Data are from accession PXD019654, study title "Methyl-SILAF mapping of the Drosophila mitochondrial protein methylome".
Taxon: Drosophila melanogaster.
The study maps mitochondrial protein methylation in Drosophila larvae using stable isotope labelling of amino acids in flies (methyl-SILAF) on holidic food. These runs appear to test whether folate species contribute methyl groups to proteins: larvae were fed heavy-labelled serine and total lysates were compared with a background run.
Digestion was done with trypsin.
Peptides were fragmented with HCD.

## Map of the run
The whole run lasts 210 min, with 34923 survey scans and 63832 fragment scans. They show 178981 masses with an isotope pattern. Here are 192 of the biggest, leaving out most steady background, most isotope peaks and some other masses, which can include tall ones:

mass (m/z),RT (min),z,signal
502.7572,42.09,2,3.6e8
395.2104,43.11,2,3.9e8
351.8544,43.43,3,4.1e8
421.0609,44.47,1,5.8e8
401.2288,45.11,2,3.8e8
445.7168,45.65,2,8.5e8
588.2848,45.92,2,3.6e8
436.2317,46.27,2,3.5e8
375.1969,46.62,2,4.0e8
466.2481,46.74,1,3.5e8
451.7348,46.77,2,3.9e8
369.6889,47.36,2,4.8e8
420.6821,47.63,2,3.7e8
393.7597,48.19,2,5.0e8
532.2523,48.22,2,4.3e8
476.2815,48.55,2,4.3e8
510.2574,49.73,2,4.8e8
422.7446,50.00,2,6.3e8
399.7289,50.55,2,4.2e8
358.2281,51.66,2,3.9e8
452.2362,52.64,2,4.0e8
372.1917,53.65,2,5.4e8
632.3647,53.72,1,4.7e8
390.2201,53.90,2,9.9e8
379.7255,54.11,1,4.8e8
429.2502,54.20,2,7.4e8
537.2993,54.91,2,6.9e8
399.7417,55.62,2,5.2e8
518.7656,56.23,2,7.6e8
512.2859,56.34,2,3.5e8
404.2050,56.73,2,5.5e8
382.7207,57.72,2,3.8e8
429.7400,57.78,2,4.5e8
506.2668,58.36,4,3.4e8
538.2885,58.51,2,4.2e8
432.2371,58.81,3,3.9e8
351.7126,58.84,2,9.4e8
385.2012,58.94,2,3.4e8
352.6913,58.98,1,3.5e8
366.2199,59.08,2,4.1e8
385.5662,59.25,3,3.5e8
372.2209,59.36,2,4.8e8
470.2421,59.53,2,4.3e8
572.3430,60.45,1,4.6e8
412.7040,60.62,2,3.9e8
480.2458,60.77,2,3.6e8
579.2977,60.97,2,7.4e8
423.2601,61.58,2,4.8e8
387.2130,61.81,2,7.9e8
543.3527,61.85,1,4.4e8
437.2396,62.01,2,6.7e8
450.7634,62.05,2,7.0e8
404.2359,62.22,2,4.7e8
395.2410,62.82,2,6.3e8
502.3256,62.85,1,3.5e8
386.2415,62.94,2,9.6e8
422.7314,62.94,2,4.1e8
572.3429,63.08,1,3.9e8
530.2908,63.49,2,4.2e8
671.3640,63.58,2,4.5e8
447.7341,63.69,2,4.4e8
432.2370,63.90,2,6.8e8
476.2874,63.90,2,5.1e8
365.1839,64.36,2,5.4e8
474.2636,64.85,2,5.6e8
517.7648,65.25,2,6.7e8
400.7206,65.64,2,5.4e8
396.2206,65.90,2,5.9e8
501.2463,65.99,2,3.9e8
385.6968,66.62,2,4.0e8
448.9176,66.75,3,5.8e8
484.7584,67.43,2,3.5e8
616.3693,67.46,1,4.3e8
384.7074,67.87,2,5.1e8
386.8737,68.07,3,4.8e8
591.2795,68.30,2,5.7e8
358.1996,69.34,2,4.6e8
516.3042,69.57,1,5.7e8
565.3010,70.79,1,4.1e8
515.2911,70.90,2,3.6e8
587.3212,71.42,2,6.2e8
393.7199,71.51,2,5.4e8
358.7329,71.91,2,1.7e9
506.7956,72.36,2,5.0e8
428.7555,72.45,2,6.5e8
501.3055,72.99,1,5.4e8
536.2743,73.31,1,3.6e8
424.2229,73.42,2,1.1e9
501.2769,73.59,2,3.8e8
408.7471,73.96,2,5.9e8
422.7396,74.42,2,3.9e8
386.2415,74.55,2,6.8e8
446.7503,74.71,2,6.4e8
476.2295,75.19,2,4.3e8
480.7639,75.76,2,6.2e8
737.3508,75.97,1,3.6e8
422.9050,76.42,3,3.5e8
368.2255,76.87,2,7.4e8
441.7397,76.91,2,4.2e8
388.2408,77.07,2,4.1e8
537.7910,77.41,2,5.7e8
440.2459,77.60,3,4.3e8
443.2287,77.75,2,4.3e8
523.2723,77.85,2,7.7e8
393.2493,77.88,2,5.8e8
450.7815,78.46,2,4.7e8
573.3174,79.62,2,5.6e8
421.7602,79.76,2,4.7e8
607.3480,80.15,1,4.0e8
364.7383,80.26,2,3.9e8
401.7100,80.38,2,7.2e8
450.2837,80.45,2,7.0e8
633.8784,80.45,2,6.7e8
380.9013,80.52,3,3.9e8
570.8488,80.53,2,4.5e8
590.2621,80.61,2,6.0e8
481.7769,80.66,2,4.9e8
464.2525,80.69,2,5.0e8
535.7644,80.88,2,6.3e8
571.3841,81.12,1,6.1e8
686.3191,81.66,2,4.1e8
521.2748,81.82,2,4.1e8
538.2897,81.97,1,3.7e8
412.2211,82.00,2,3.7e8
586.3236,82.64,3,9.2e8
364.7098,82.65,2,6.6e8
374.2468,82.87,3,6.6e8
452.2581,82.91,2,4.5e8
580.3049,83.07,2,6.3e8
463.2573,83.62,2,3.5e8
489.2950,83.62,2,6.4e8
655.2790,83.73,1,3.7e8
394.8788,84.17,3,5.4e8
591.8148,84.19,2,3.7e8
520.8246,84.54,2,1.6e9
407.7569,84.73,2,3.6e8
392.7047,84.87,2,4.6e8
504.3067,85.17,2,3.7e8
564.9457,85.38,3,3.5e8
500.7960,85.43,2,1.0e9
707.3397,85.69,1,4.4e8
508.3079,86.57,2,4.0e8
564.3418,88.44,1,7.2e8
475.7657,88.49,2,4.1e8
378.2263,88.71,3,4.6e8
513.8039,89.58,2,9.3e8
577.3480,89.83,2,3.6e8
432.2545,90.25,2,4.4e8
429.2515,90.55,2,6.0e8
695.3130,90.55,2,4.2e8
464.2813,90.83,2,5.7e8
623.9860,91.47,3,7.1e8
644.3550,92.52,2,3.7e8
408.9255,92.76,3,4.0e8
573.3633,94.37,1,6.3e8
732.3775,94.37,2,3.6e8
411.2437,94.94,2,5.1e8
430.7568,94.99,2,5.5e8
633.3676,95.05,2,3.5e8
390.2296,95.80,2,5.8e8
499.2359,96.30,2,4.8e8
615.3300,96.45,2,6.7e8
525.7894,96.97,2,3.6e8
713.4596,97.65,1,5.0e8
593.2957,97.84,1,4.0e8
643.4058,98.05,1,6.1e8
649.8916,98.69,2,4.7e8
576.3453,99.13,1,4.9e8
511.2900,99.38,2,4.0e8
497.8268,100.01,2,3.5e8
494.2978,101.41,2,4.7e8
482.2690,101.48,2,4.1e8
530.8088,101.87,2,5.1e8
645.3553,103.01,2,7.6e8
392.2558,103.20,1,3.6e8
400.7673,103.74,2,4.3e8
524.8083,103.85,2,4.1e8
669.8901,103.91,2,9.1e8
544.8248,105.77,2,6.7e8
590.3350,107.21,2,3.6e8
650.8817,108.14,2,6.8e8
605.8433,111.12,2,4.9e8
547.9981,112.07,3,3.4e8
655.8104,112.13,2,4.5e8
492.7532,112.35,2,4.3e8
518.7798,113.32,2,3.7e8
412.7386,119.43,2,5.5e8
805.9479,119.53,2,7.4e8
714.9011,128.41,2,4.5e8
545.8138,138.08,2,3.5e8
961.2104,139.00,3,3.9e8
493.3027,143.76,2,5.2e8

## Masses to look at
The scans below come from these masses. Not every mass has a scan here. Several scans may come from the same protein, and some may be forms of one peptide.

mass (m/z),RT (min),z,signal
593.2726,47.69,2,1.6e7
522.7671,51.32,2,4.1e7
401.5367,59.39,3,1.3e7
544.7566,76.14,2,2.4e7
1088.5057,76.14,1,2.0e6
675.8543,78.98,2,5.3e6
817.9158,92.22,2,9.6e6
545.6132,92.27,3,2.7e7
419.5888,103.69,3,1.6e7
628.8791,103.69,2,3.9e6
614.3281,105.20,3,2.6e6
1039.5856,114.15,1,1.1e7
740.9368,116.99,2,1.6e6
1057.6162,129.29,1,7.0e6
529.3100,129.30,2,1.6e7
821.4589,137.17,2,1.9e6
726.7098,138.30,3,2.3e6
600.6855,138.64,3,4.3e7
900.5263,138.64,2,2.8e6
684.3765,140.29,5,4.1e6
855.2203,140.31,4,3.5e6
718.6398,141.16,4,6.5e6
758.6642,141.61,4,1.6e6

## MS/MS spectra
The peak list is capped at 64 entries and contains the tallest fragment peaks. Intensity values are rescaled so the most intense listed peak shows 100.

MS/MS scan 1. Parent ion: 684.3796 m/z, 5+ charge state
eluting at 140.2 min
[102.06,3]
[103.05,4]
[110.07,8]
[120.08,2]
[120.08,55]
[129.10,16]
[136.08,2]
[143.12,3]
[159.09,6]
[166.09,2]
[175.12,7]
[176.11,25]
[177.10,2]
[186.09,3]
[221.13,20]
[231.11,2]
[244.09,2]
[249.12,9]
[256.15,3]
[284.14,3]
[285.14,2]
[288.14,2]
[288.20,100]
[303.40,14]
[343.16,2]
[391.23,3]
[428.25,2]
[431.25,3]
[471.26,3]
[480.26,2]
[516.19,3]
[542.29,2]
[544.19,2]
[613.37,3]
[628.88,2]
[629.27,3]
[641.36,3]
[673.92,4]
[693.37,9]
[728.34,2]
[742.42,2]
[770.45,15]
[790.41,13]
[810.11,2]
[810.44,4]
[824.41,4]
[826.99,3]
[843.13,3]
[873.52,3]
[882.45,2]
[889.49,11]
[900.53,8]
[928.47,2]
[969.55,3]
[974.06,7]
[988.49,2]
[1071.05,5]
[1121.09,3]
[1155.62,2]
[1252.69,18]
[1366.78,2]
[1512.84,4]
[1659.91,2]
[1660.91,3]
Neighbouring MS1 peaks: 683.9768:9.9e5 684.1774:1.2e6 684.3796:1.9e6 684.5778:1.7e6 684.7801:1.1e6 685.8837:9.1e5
Peptide matches:
* FTGIKENVVGEGTHFFIPWVQRPIIFDIR as its M+2 isotope - 90%
Protein: Prohibitin 1 (Phb1, P24156)
Annotation: y1 +R = 175.12; y2 +I = 288.20; y7 = 873.52; y10^2 +VQR = 628.88; y12^2 +PW = 770.45; y13^2 +I = 826.99; y14^2 +F = 900.53; y15^2 +F = 974.06; y20^3 = 810.11; y21^3 +V = 843.13; b2 +FT = 249.12; b7 = 790.41; b16^2 = 882.45; b2-H2O = 231.11; b3-H2O = 288.14; b20-H2O^2 = 1121.09; a2 = 221.13; int. EN = 244.09; int. PW-CO = 256.15; int. PW = 284.14; int. HF = 285.14; int. ENV = 343.16; int. GIKE = 428.25; int. KENV = 471.26; imm(E) = 102.06; imm(H) = 110.07; imm(F) = 120.08; imm(W) = 159.09; y20^3 isotope = 810.44

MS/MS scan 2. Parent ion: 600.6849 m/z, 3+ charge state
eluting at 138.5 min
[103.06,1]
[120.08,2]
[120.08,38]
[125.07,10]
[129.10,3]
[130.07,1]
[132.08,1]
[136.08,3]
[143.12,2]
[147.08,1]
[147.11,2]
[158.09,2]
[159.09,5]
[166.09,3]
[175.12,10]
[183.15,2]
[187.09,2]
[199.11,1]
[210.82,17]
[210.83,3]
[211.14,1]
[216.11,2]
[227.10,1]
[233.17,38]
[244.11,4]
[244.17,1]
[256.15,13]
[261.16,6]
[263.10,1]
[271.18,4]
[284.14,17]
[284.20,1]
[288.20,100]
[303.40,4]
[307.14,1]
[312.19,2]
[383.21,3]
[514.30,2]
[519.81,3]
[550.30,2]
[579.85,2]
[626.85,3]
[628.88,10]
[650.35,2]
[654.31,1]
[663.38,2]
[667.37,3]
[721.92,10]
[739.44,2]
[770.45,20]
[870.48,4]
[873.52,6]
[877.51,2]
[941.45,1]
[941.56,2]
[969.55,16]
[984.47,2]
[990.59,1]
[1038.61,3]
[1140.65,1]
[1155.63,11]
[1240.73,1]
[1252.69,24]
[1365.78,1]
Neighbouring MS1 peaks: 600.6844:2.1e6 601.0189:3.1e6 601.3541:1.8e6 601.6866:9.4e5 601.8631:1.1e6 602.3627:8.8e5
Peptide matches:
* FIPWVQRPIIFDIR - 99%
Protein: Prohibitin 1 (Phb1, P24156)
Annotation: y1 +R = 175.12; y2 +I = 288.20; y4 +FD = 550.30; y5 +I = 663.38; y7 +PI = 873.52; y10^2 +VQR = 628.88; y11^2 +W = 721.92; y12^2 +P = 770.45; b2 +FI = 261.16; y1-NH3 = 158.09; y2-NH3 = 271.18; y9-NH3 = 1140.65; a2 = 233.17; int. IP-CO = 183.15; int. IP = 211.14; int. PW-CO = 256.15; int. FD = 263.10; int. PW = 284.14; int. PWV = 383.21; int. PWVQR = 667.37; imm(F) = 120.08; imm(W) = 159.09

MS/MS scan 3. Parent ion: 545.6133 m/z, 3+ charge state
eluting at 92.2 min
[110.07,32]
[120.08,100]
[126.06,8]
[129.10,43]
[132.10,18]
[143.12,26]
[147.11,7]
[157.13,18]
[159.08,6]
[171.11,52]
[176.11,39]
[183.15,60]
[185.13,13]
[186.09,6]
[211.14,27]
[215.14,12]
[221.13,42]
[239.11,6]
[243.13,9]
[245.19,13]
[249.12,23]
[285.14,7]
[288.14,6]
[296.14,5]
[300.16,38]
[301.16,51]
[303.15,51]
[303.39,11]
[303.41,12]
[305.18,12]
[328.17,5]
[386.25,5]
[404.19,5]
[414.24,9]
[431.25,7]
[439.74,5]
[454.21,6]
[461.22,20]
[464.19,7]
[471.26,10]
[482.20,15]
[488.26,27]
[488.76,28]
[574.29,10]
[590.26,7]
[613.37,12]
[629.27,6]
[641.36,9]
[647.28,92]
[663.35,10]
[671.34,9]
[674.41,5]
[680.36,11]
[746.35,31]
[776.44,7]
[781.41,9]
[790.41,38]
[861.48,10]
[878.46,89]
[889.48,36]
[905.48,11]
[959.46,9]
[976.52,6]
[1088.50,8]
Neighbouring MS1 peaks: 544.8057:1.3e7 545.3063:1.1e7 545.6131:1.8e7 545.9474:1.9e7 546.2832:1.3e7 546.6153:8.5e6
Peptide matches:
* FTGIKENVVGEGTHF - 99%
Protein: Prohibitin 1 (Phb1, P24156)
Annotation: y2 +HF = 303.15; y3 +T = 404.19; y4 +G = 461.22; y5 +E = 590.26; y6 +G = 647.28; y7 +V = 746.35; y9 +NV = 959.46; y10 +E = 1088.50; b2 +FT = 249.12; b7 = 790.41; b8 +V = 889.48; y2-H2O = 285.14; y6-H2O = 629.27; b3-H2O = 288.14; a2 = 221.13; int. GTH = 296.14; int. KENV = 471.26; imm(H) = 110.07; imm(F) = 120.08

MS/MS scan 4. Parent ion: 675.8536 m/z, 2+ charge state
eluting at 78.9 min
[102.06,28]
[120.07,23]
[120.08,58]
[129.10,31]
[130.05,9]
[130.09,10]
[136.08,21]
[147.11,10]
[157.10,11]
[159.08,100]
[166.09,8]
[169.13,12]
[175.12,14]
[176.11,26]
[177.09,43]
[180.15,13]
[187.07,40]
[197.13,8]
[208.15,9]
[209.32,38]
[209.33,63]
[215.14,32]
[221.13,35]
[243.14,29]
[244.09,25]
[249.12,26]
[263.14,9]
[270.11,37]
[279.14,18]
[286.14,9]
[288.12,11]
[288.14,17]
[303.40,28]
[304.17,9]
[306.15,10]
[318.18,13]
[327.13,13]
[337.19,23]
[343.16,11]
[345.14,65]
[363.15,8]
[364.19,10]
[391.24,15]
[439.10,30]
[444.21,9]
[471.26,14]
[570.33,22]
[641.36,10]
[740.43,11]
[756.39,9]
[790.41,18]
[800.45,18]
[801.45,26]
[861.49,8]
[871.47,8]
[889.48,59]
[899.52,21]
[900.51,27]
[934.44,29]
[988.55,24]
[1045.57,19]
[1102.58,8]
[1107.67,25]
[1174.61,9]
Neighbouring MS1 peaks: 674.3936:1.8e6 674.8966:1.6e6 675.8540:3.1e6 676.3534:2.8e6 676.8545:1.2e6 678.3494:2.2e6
Relative to scan 3, the neutral mass is about 284.13 Da lighter. Recurring here: that scan's b2, b7 and b8. Moved by the same mass: that scan's y3 to 120.07 (y1 here), y4 to 177.09 (y2 here), y6 to 363.15 (y4 here).
Peptide matches:
* FTGIKENVVGEGT - 99%
Protein: Prohibitin 1 (Phb1, P24156)
Annotation: y1 +T = 120.07; y2 +G = 177.09; y4 +GE = 363.15; y11 = 1102.58; b2 +FT = 249.12; b3 +G = 306.15; b7 = 790.41; b8 +V = 889.48; b9 +V = 988.55; b10 +G = 1045.57; b11 +E = 1174.61; y1-H2O = 102.06; y2-H2O = 159.08; y3-H2O = 288.12; y4-H2O = 345.14; y5-H2O = 444.21; b3-H2O = 288.14; b8-H2O = 871.47; a2 = 221.13; a8 = 861.49; int. VG-CO = 129.10; int. VG = 157.10; int. GE = 187.07; int. EN = 244.09; int. VGE = 286.14; int. ENV = 343.16; int. KENV = 471.26; imm(F) = 120.08

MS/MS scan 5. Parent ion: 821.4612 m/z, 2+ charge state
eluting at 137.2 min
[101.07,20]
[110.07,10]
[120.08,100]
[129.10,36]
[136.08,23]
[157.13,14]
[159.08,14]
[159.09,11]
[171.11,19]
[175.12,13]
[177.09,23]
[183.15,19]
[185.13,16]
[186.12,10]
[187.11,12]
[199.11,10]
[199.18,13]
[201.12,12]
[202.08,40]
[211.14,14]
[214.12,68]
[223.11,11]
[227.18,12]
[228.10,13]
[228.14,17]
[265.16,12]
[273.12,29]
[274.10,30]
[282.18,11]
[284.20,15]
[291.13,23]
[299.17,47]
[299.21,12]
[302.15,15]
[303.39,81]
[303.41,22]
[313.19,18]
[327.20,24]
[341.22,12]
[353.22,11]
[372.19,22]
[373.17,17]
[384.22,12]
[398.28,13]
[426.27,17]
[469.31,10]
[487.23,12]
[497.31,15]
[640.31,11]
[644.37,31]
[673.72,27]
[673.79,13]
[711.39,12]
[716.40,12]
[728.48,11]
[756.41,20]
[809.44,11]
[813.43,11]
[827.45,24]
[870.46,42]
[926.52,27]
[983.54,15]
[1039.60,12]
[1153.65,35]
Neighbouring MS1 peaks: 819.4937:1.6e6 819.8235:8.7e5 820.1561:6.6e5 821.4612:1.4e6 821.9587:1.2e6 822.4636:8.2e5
Peptide matches:
* IGQMGLGVAVLGGVVNSA - 99%
Protein: Prohibitin 1 (Phb1, P24156)
Annotation: y2 +SA = 177.09; y3 +N = 291.13; y8 = 716.40; b2 +IG = 171.11; b3 +Q = 299.17; b5 +MG = 487.23; b8 +LGV = 756.41; b9 +A = 827.45; b10 +V = 926.52; b11 +L = 1039.60; b13 +GG = 1153.65; y2-H2O = 159.08; y3-H2O = 273.12; y3-NH3 = 274.10; y4-H2O = 372.19; y4-NH3 = 373.17; b7-NH3 = 640.31; b9-H2O = 809.44; int. GGV = 214.12; int. GLG = 228.14; int. AVL = 284.20; int. MGL = 302.15; int. VVN = 313.19; int. GLGV = 327.20; int. LGVA = 341.22; imm(Q) = 101.07

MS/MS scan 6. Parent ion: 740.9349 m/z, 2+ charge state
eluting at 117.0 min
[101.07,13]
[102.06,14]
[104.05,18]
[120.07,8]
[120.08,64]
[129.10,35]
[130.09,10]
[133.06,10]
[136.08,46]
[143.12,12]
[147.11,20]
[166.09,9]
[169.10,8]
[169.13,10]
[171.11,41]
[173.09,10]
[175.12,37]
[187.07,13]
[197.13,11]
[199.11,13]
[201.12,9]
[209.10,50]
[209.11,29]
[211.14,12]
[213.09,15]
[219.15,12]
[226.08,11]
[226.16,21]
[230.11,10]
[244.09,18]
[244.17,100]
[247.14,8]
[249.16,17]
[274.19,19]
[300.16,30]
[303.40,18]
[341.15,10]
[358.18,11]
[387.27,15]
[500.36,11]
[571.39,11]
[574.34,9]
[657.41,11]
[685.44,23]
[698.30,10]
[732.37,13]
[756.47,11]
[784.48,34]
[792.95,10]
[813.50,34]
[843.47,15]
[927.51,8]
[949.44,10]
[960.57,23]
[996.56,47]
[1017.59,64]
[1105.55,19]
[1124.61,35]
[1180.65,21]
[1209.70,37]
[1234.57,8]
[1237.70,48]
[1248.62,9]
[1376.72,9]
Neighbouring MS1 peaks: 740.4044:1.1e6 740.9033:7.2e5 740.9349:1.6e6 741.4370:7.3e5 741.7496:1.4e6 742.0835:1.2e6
Peptide matches:
* [+27.9949]-ILYRPIPDQLPK - 70%
Protein: Prohibitin 1 (Phb1, P24156), if the peptide is right
Annotation: y1 +K = 147.11; y2 +P = 244.17; b4 = 574.34; b6 +PI = 784.48; b8 +PD = 996.56; b9 +Q = 1124.61; b10 +L = 1237.70; y1-H2O = 129.10; y1-NH3 = 130.09; y2-H2O = 226.16; a10 = 1209.70; int. PDQ = 341.15; imm(Q) = 101.07; imm(Y) = 136.08

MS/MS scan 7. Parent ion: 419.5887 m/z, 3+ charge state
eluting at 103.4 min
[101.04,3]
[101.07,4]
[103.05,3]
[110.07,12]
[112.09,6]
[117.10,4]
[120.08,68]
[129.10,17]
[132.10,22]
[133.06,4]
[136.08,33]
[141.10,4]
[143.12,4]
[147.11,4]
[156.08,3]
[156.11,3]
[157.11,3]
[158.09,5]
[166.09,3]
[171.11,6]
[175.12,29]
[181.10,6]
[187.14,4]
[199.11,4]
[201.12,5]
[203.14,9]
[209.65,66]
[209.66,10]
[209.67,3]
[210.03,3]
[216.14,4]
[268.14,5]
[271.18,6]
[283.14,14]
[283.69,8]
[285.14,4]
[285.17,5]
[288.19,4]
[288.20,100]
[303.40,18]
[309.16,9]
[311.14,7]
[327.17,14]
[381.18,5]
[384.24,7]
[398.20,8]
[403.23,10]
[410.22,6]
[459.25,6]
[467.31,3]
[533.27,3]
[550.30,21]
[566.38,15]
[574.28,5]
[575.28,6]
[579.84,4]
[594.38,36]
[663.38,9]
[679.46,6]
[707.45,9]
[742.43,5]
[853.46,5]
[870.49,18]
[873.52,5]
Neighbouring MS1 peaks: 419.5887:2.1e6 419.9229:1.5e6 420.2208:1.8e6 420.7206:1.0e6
Compared with scan 2, the neutral mass is about 543.29 Da lighter. Recurring here: that scan's y1, y2, y4, y5 and y7.
Peptide matches:
* VQRPIIFDIR - 99%
Protein: Prohibitin 1 (Phb1, P24156)
Annotation: y1 +R = 175.12; y2 +I = 288.20; y3 +D = 403.23; y4 +F = 550.30; y5 +I = 663.38; y7 +PI = 873.52; b3 +VQR = 384.24; b5 +PI = 594.38; b6 +I = 707.45; y1-H2O = 157.11; y1-NH3 = 158.09; y2-NH3 = 271.18; y4-NH3 = 533.27; a5 = 566.38; a6 = 679.46; int. QR = 285.17; imm(Q) = 101.07; imm(R-NH3) = 112.09; imm(F) = 120.08

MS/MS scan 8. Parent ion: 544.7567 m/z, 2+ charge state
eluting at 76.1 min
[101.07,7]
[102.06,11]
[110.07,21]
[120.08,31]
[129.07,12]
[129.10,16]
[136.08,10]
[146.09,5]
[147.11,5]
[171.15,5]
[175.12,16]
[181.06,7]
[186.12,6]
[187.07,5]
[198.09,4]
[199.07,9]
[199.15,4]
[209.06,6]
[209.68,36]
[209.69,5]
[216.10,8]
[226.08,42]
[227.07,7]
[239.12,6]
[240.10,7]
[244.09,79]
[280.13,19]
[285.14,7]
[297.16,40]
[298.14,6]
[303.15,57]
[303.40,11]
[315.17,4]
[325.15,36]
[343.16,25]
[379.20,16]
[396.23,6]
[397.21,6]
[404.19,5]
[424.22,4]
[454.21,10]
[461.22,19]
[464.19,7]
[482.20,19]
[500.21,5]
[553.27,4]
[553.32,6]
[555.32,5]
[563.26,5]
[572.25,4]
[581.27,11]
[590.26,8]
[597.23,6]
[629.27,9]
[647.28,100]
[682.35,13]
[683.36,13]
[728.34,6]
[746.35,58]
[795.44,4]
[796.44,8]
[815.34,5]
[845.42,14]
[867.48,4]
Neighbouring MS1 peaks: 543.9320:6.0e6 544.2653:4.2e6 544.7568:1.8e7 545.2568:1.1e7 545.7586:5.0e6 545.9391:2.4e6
Compared with scan 3, this peptide measures about 546.32 Da lighter. The peaks in common include scan 3's y2, y3, y4, y5, y6 and y7. Shifted by that mass: that scan's b7 to 244.09 (b2 here), b8 to 343.16 (b3 here).
Peptide matches:
* ENVVGEGTHF - 99%
Protein: Prohibitin 1 (Phb1, P24156)
Annotation: y2 +HF = 303.15; y3 +T = 404.19; y4 +G = 461.22; y5 +E = 590.26; y6 +G = 647.28; y7 +V = 746.35; y8 +V = 845.42; b2 +EN = 244.09; b3 +V = 343.16; y2-H2O = 285.14; y5-H2O = 572.25; y6-H2O = 629.27; y7-H2O = 728.34; b2-H2O = 226.08; b2-NH3 = 227.07; b3-H2O = 325.15; b4-H2O = 424.22; a1 = 102.06; a2 = 216.10; a3 = 315.17; int. VV-CO = 171.15; int. GE = 187.07; int. VV = 199.15; int. TH = 239.12; imm(H) = 110.07; imm(F) = 120.08

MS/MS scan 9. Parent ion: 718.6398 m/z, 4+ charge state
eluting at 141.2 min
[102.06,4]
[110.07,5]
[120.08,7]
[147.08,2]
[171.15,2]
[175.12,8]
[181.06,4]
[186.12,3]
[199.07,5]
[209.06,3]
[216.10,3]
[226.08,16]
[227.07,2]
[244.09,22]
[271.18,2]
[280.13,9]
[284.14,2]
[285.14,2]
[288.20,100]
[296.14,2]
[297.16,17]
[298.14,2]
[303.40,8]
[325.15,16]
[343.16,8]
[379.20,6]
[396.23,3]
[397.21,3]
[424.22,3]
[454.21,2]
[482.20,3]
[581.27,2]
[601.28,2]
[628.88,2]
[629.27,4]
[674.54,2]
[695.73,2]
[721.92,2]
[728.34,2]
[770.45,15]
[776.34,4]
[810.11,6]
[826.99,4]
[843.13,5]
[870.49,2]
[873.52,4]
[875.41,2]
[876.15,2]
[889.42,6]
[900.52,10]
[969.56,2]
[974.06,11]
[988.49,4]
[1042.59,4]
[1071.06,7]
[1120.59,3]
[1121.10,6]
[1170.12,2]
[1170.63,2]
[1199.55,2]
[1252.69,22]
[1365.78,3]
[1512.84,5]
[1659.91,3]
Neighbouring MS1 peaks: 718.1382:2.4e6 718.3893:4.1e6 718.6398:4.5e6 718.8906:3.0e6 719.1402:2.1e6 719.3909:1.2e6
Peptide matches:
* ENVVGEGTHFFIPWVQRPIIFDIR as its M+2 isotope - 99%
Protein: Prohibitin 1 (Phb1, P24156)
Annotation: y1 +R = 175.12; y2 +I = 288.20; y7 = 873.52; y10^2 +VQR = 628.88; y11^2 +W = 721.92; y12^2 +P = 770.45; y13^2 +I = 826.99; y14^2 +F = 900.52; y15^2 +F = 974.06; y16^2 +H = 1042.59; y20^3 = 810.11; y21^3 +V = 843.13; y22^3 +V = 876.15; b2 +EN = 244.09; b3 +V = 343.16; y2-NH3 = 271.18; b2-H2O = 226.08; b2-NH3 = 227.07; b3-H2O = 325.15; b4-H2O = 424.22; b11-H2O = 1199.55; a1 = 102.06; a2 = 216.10; int. PW = 284.14; int. HF = 285.14; int. GTH = 296.14; imm(H) = 110.07; imm(F) = 120.08

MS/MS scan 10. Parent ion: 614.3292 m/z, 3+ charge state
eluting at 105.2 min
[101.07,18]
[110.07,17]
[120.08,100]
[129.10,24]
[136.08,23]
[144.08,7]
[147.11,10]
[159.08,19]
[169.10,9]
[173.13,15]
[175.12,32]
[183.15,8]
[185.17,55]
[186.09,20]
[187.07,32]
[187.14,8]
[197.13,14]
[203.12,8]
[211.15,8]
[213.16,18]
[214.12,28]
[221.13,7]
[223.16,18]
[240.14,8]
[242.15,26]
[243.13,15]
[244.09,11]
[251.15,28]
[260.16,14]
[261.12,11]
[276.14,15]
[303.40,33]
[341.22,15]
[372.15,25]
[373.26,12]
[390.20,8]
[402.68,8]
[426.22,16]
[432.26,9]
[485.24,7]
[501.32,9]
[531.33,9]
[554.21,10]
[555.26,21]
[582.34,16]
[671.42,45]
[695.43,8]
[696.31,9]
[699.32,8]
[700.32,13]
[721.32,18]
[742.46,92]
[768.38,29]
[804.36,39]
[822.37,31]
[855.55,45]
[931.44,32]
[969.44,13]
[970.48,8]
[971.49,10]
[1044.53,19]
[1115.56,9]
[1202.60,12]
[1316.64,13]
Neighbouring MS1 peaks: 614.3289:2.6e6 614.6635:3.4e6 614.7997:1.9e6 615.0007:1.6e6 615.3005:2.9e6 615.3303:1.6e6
Peptide matches:
* VLGGVVNSALYNVEGGHR - 99%
Protein: Prohibitin 1 (Phb1, P24156)
Annotation: y1 +R = 175.12; y4 +GGH = 426.22; y5 +E = 555.26; y7 +NV = 768.38; y8 +Y = 931.44; y9 +L = 1044.53; y10 +A = 1115.56; y11 +S = 1202.60; y12 +N = 1316.64; b2 +VL = 213.16; a2 = 185.17; int. GGV = 214.12; int. EGG = 244.09; imm(H) = 110.07; imm(Y) = 136.08

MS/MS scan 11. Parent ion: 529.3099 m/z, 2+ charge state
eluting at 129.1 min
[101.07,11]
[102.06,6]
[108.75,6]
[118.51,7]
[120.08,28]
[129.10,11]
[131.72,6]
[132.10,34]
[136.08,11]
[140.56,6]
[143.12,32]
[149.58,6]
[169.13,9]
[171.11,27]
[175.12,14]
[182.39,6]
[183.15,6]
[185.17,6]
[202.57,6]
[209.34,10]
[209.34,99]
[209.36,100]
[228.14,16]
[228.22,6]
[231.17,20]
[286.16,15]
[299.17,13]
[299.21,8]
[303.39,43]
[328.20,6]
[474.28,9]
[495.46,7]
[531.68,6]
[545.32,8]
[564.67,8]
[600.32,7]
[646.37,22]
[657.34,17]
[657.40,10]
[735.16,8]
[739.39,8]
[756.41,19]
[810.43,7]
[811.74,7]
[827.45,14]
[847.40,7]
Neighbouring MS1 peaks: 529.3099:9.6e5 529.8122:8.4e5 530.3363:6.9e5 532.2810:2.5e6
Against scan 5, this peptide measures about 584.30 Da lighter. The peaks in common include that scan's b2, b3, b8 and b9. Shifted by that mass: scan 5's y8 to 132.10 (y1 here).
Peptide matches:
* IGQMGLGVAVL - 99%
Protein: Prohibitin 1 (Phb1, P24156)
Annotation: y1 +L = 132.10; y2 +V = 231.17; b2 +IG = 171.11; b3 +Q = 299.17; b6 +MGL = 600.32; b7 +G = 657.34; b8 +V = 756.41; b9 +A = 827.45; b8-NH3 = 739.39; b9-NH3 = 810.43; a2 = 143.12; int. GLG = 228.14; imm(Q) = 101.07

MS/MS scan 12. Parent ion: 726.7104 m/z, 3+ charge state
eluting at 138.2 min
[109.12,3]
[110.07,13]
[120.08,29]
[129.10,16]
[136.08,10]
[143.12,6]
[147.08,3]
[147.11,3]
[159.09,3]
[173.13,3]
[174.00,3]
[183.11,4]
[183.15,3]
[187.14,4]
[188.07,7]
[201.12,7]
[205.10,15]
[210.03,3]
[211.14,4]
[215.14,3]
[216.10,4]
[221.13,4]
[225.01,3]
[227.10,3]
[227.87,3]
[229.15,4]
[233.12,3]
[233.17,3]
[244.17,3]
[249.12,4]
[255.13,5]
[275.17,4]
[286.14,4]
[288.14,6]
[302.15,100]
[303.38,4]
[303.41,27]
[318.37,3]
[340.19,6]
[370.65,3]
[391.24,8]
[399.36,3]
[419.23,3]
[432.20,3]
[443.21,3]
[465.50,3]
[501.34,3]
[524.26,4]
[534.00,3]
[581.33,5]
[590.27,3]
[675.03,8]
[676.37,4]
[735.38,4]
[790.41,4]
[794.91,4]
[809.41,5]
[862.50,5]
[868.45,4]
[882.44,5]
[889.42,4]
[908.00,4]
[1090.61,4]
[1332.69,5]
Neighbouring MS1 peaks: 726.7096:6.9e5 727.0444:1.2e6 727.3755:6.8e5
Peptide matches:
* FTGIKENVVGEGTHFFIPW - 99%
Protein: Prohibitin 1 (Phb1, P24156)
Annotation: y1 +W = 205.10; y2 +P = 302.15; b2 +FT = 249.12; b4 +GI = 419.23; b6 +KE = 676.37; b7 +N = 790.41; b13 = 1332.69; b14^2 +H = 735.38; b16^2 +FF = 882.44; b3-H2O = 288.14; a2 = 221.13; a4 = 391.24; int. IP-CO = 183.15; int. IP = 211.14; int. VGE = 286.14; int. HFF = 432.20; int. GTHF = 443.21; imm(H) = 110.07; imm(F) = 120.08; imm(W) = 159.09

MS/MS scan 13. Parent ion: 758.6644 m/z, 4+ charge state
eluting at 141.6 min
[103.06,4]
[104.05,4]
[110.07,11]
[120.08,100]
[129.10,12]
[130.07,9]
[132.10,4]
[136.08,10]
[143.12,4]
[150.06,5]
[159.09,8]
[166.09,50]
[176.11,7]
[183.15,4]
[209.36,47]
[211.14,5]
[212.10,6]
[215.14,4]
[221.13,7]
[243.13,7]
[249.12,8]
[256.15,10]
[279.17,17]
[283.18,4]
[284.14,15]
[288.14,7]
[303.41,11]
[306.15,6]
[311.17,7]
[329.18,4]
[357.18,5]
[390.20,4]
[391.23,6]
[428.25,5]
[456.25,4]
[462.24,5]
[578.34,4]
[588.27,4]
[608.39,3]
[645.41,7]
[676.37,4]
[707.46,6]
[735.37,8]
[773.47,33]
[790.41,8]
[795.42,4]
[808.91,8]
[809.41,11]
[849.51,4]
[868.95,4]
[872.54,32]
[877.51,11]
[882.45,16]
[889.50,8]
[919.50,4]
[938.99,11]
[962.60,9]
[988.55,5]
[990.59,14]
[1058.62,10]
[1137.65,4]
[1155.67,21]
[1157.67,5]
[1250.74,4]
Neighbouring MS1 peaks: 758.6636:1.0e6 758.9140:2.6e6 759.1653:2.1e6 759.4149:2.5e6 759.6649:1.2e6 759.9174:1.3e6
Relative to scan 12, the neutral mass is about 853.52 Da heavier. Recurring here: that scan's b2, b6, b7, b14^2 and b16^2. Shifted by that mass: that scan's y1 to 1058.62 (y8 here), y2 to 1155.67 (y9 here).
Peptide matches:
* FTGIKENVVGEGTHFFIPWVQRPIIF - 99%
Protein: Prohibitin 1 (Phb1, P24156)
Annotation: y1 +F = 166.09; y2 +I = 279.17; y5 +RPI = 645.41; y6 +Q = 773.47; y7 +V = 872.54; y8 +W = 1058.62; y9 +P = 1155.67; y9^2 = 578.34; b2 +FT = 249.12; b3 +G = 306.15; b6 +IKE = 676.37; b7 +N = 790.41; b9 +VV = 988.55; b14^2 = 735.37; b15^2 +F = 808.91; b16^2 +F = 882.45; b17^2 +I = 938.99; b3-H2O = 288.14; a2 = 221.13; int. IP-CO = 183.15; int. IP = 211.14; int. PW-CO = 256.15; int. PW = 284.14; int. GIKE = 428.25; imm(H) = 110.07; imm(F) = 120.08; imm(W) = 159.09; b15^2 isotope = 809.41

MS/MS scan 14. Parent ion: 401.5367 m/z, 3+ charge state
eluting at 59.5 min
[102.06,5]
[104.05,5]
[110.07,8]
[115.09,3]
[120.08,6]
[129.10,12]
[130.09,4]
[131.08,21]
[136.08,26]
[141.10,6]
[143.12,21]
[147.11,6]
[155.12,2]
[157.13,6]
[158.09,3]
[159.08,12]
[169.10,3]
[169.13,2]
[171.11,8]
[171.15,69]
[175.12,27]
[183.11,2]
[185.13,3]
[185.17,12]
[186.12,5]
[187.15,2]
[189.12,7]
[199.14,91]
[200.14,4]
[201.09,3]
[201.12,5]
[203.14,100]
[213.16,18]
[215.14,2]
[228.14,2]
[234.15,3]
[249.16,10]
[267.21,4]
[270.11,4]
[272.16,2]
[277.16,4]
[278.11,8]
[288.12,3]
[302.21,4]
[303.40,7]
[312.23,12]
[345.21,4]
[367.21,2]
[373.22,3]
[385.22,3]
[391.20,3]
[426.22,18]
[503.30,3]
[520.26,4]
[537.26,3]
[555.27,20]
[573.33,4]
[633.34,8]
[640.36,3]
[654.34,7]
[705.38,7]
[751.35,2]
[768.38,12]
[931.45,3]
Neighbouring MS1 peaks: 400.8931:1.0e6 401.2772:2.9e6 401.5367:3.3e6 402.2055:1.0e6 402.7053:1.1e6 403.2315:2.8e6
Relative to scan 10, the neutral mass is about 638.38 Da lighter. Recurring here: scan 10's y1, y4, y5, y7 and y8.
Peptide matches:
* SALYNVEGGHR - 99%
Protein: Prohibitin 1 (Phb1, P24156)
Annotation: y1 +R = 175.12; y4 +GGH = 426.22; y5 +E = 555.27; y6 +V = 654.34; y7 +N = 768.38; y8 +Y = 931.45; b2 +SA = 159.08; b3 +L = 272.16; y1-NH3 = 158.09; y5-H2O = 537.26; y7-NH3 = 751.35; a2 = 131.08; int. LYN = 391.20; imm(E) = 102.06; imm(H) = 110.07; imm(Y) = 136.08

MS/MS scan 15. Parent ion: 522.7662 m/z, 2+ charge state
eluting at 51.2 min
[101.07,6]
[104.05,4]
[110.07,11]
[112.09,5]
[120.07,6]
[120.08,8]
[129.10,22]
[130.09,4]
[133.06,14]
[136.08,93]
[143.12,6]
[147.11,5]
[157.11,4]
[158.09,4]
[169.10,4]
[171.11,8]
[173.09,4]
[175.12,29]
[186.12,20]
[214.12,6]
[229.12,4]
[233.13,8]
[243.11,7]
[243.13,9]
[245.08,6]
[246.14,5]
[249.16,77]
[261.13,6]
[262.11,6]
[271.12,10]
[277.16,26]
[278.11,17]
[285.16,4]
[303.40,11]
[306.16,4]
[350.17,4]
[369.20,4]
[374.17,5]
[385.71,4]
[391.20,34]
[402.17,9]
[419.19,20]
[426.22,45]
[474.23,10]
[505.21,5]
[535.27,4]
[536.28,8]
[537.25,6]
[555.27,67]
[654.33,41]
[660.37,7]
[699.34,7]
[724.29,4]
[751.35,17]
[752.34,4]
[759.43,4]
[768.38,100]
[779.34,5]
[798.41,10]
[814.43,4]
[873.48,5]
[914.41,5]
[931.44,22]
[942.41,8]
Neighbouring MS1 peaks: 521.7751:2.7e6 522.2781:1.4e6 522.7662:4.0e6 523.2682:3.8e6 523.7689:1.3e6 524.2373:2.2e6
Against scan 14, the neutral mass is about 158.07 Da lighter. Recurring here: that scan's y1, y4, y5, y6, y7 and y8.
Peptide matches:
* LYNVEGGHR - 99%
Protein: Prohibitin 1 (Phb1, P24156)
Annotation: y1 +R = 175.12; y3 +GH = 369.20; y4 +G = 426.22; y5 +E = 555.27; y6 +V = 654.33; y7 +N = 768.38; y8 +Y = 931.44; b2 +LY = 277.16; b3 +N = 391.20; y1-H2O = 157.11; y1-NH3 = 158.09; y5-H2O = 537.25; y7-NH3 = 751.35; y8-NH3 = 914.41; a2 = 249.16; int. NV-CO = 186.12; int. NV = 214.12; int. VE = 229.12; int. YN = 278.11; imm(H) = 110.07; imm(R-NH3) = 112.09; imm(Y) = 136.08

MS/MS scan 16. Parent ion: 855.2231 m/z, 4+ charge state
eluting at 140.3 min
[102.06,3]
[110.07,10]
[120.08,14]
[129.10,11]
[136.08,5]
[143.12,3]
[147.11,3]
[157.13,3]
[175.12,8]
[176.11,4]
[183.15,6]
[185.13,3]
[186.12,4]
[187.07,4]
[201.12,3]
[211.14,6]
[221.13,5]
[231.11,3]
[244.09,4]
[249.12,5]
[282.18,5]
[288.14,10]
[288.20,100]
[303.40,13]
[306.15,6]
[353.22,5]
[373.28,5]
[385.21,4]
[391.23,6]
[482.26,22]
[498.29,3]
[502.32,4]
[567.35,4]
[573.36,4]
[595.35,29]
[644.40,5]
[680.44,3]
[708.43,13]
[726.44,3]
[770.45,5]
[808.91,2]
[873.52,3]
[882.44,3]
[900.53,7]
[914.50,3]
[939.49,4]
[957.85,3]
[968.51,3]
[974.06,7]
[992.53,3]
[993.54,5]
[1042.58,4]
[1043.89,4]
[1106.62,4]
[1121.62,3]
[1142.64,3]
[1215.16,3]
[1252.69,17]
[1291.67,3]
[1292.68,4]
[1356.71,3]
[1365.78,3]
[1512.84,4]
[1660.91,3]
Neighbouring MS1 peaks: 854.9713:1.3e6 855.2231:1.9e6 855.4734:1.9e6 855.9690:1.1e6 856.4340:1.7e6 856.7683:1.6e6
Peptide matches:
* FTGIKENVVGEGTHFFIPWVQRPIIFDIR as its M+2 isotope - 90%
Protein: Prohibitin 1 (Phb1, P24156)
Annotation: y1 +R = 175.12; y2 +I = 288.20; y7 = 873.52; y12^2 = 770.45; y14^2 +FI = 900.53; y15^2 +F = 974.06; y16^2 +H = 1042.58; y18^2 +GT = 1121.62; b2 +FT = 249.12; b3 +G = 306.15; b15^2 = 808.91; b16^2 +F = 882.44; b2-H2O = 231.11; b3-H2O = 288.14; a2 = 221.13; int. IP-CO = 183.15; int. GE = 187.07; int. IP = 211.14; int. EN = 244.09; int. VVGE = 385.21; imm(E) = 102.06; imm(H) = 110.07; imm(F) = 120.08

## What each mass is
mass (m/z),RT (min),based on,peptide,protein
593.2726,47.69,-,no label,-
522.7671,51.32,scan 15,LYNVEGGHR,Phb1
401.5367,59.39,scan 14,SALYNVEGGHR,Phb1
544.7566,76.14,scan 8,ENVVGEGTHF,Phb1
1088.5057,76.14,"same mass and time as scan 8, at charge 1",ENVVGEGTHF,Phb1
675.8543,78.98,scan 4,FTGIKENVVGEGT,Phb1
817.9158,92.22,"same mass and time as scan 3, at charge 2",FTGIKENVVGEGTHF,Phb1
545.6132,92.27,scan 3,FTGIKENVVGEGTHF,Phb1
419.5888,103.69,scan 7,VQRPIIFDIR,Phb1
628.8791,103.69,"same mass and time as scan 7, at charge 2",VQRPIIFDIR,Phb1
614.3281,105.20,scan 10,VLGGVVNSALYNVEGGHR,Phb1
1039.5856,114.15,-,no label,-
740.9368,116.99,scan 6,[+27.9949]-ILYRPIPDQLPK (uncertain),"Phb1, if the peptide is right"
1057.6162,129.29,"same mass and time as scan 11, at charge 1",IGQMGLGVAVL,Phb1
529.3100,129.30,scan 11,IGQMGLGVAVL,Phb1
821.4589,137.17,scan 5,IGQMGLGVAVLGGVVNSA,Phb1
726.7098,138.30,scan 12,FTGIKENVVGEGTHFFIPW,Phb1
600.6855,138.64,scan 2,FIPWVQRPIIFDIR,Phb1
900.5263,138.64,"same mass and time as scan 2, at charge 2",FIPWVQRPIIFDIR,Phb1
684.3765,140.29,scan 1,FTGIKENVVGEGTHFFIPWVQRPIIFDIR as its M+2 isotope,Phb1
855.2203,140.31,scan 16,FTGIKENVVGEGTHFFIPWVQRPIIFDIR as its M+2 isotope,Phb1
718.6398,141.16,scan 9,ENVVGEGTHFFIPWVQRPIIFDIR as its M+2 isotope,Phb1
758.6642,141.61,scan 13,FTGIKENVVGEGTHFFIPWVQRPIIF,Phb1

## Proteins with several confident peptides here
- Scans 1, 2, 3, 4, 5, 7, 8, 9, 10, 11, 12, 13, 14, 15 and 16: 14 peptides of Prohibitin 1 (Phb1, P24156). These scans cover residues 9-35 and 42-70 of its 276 residues. Scan 6 may belong here too.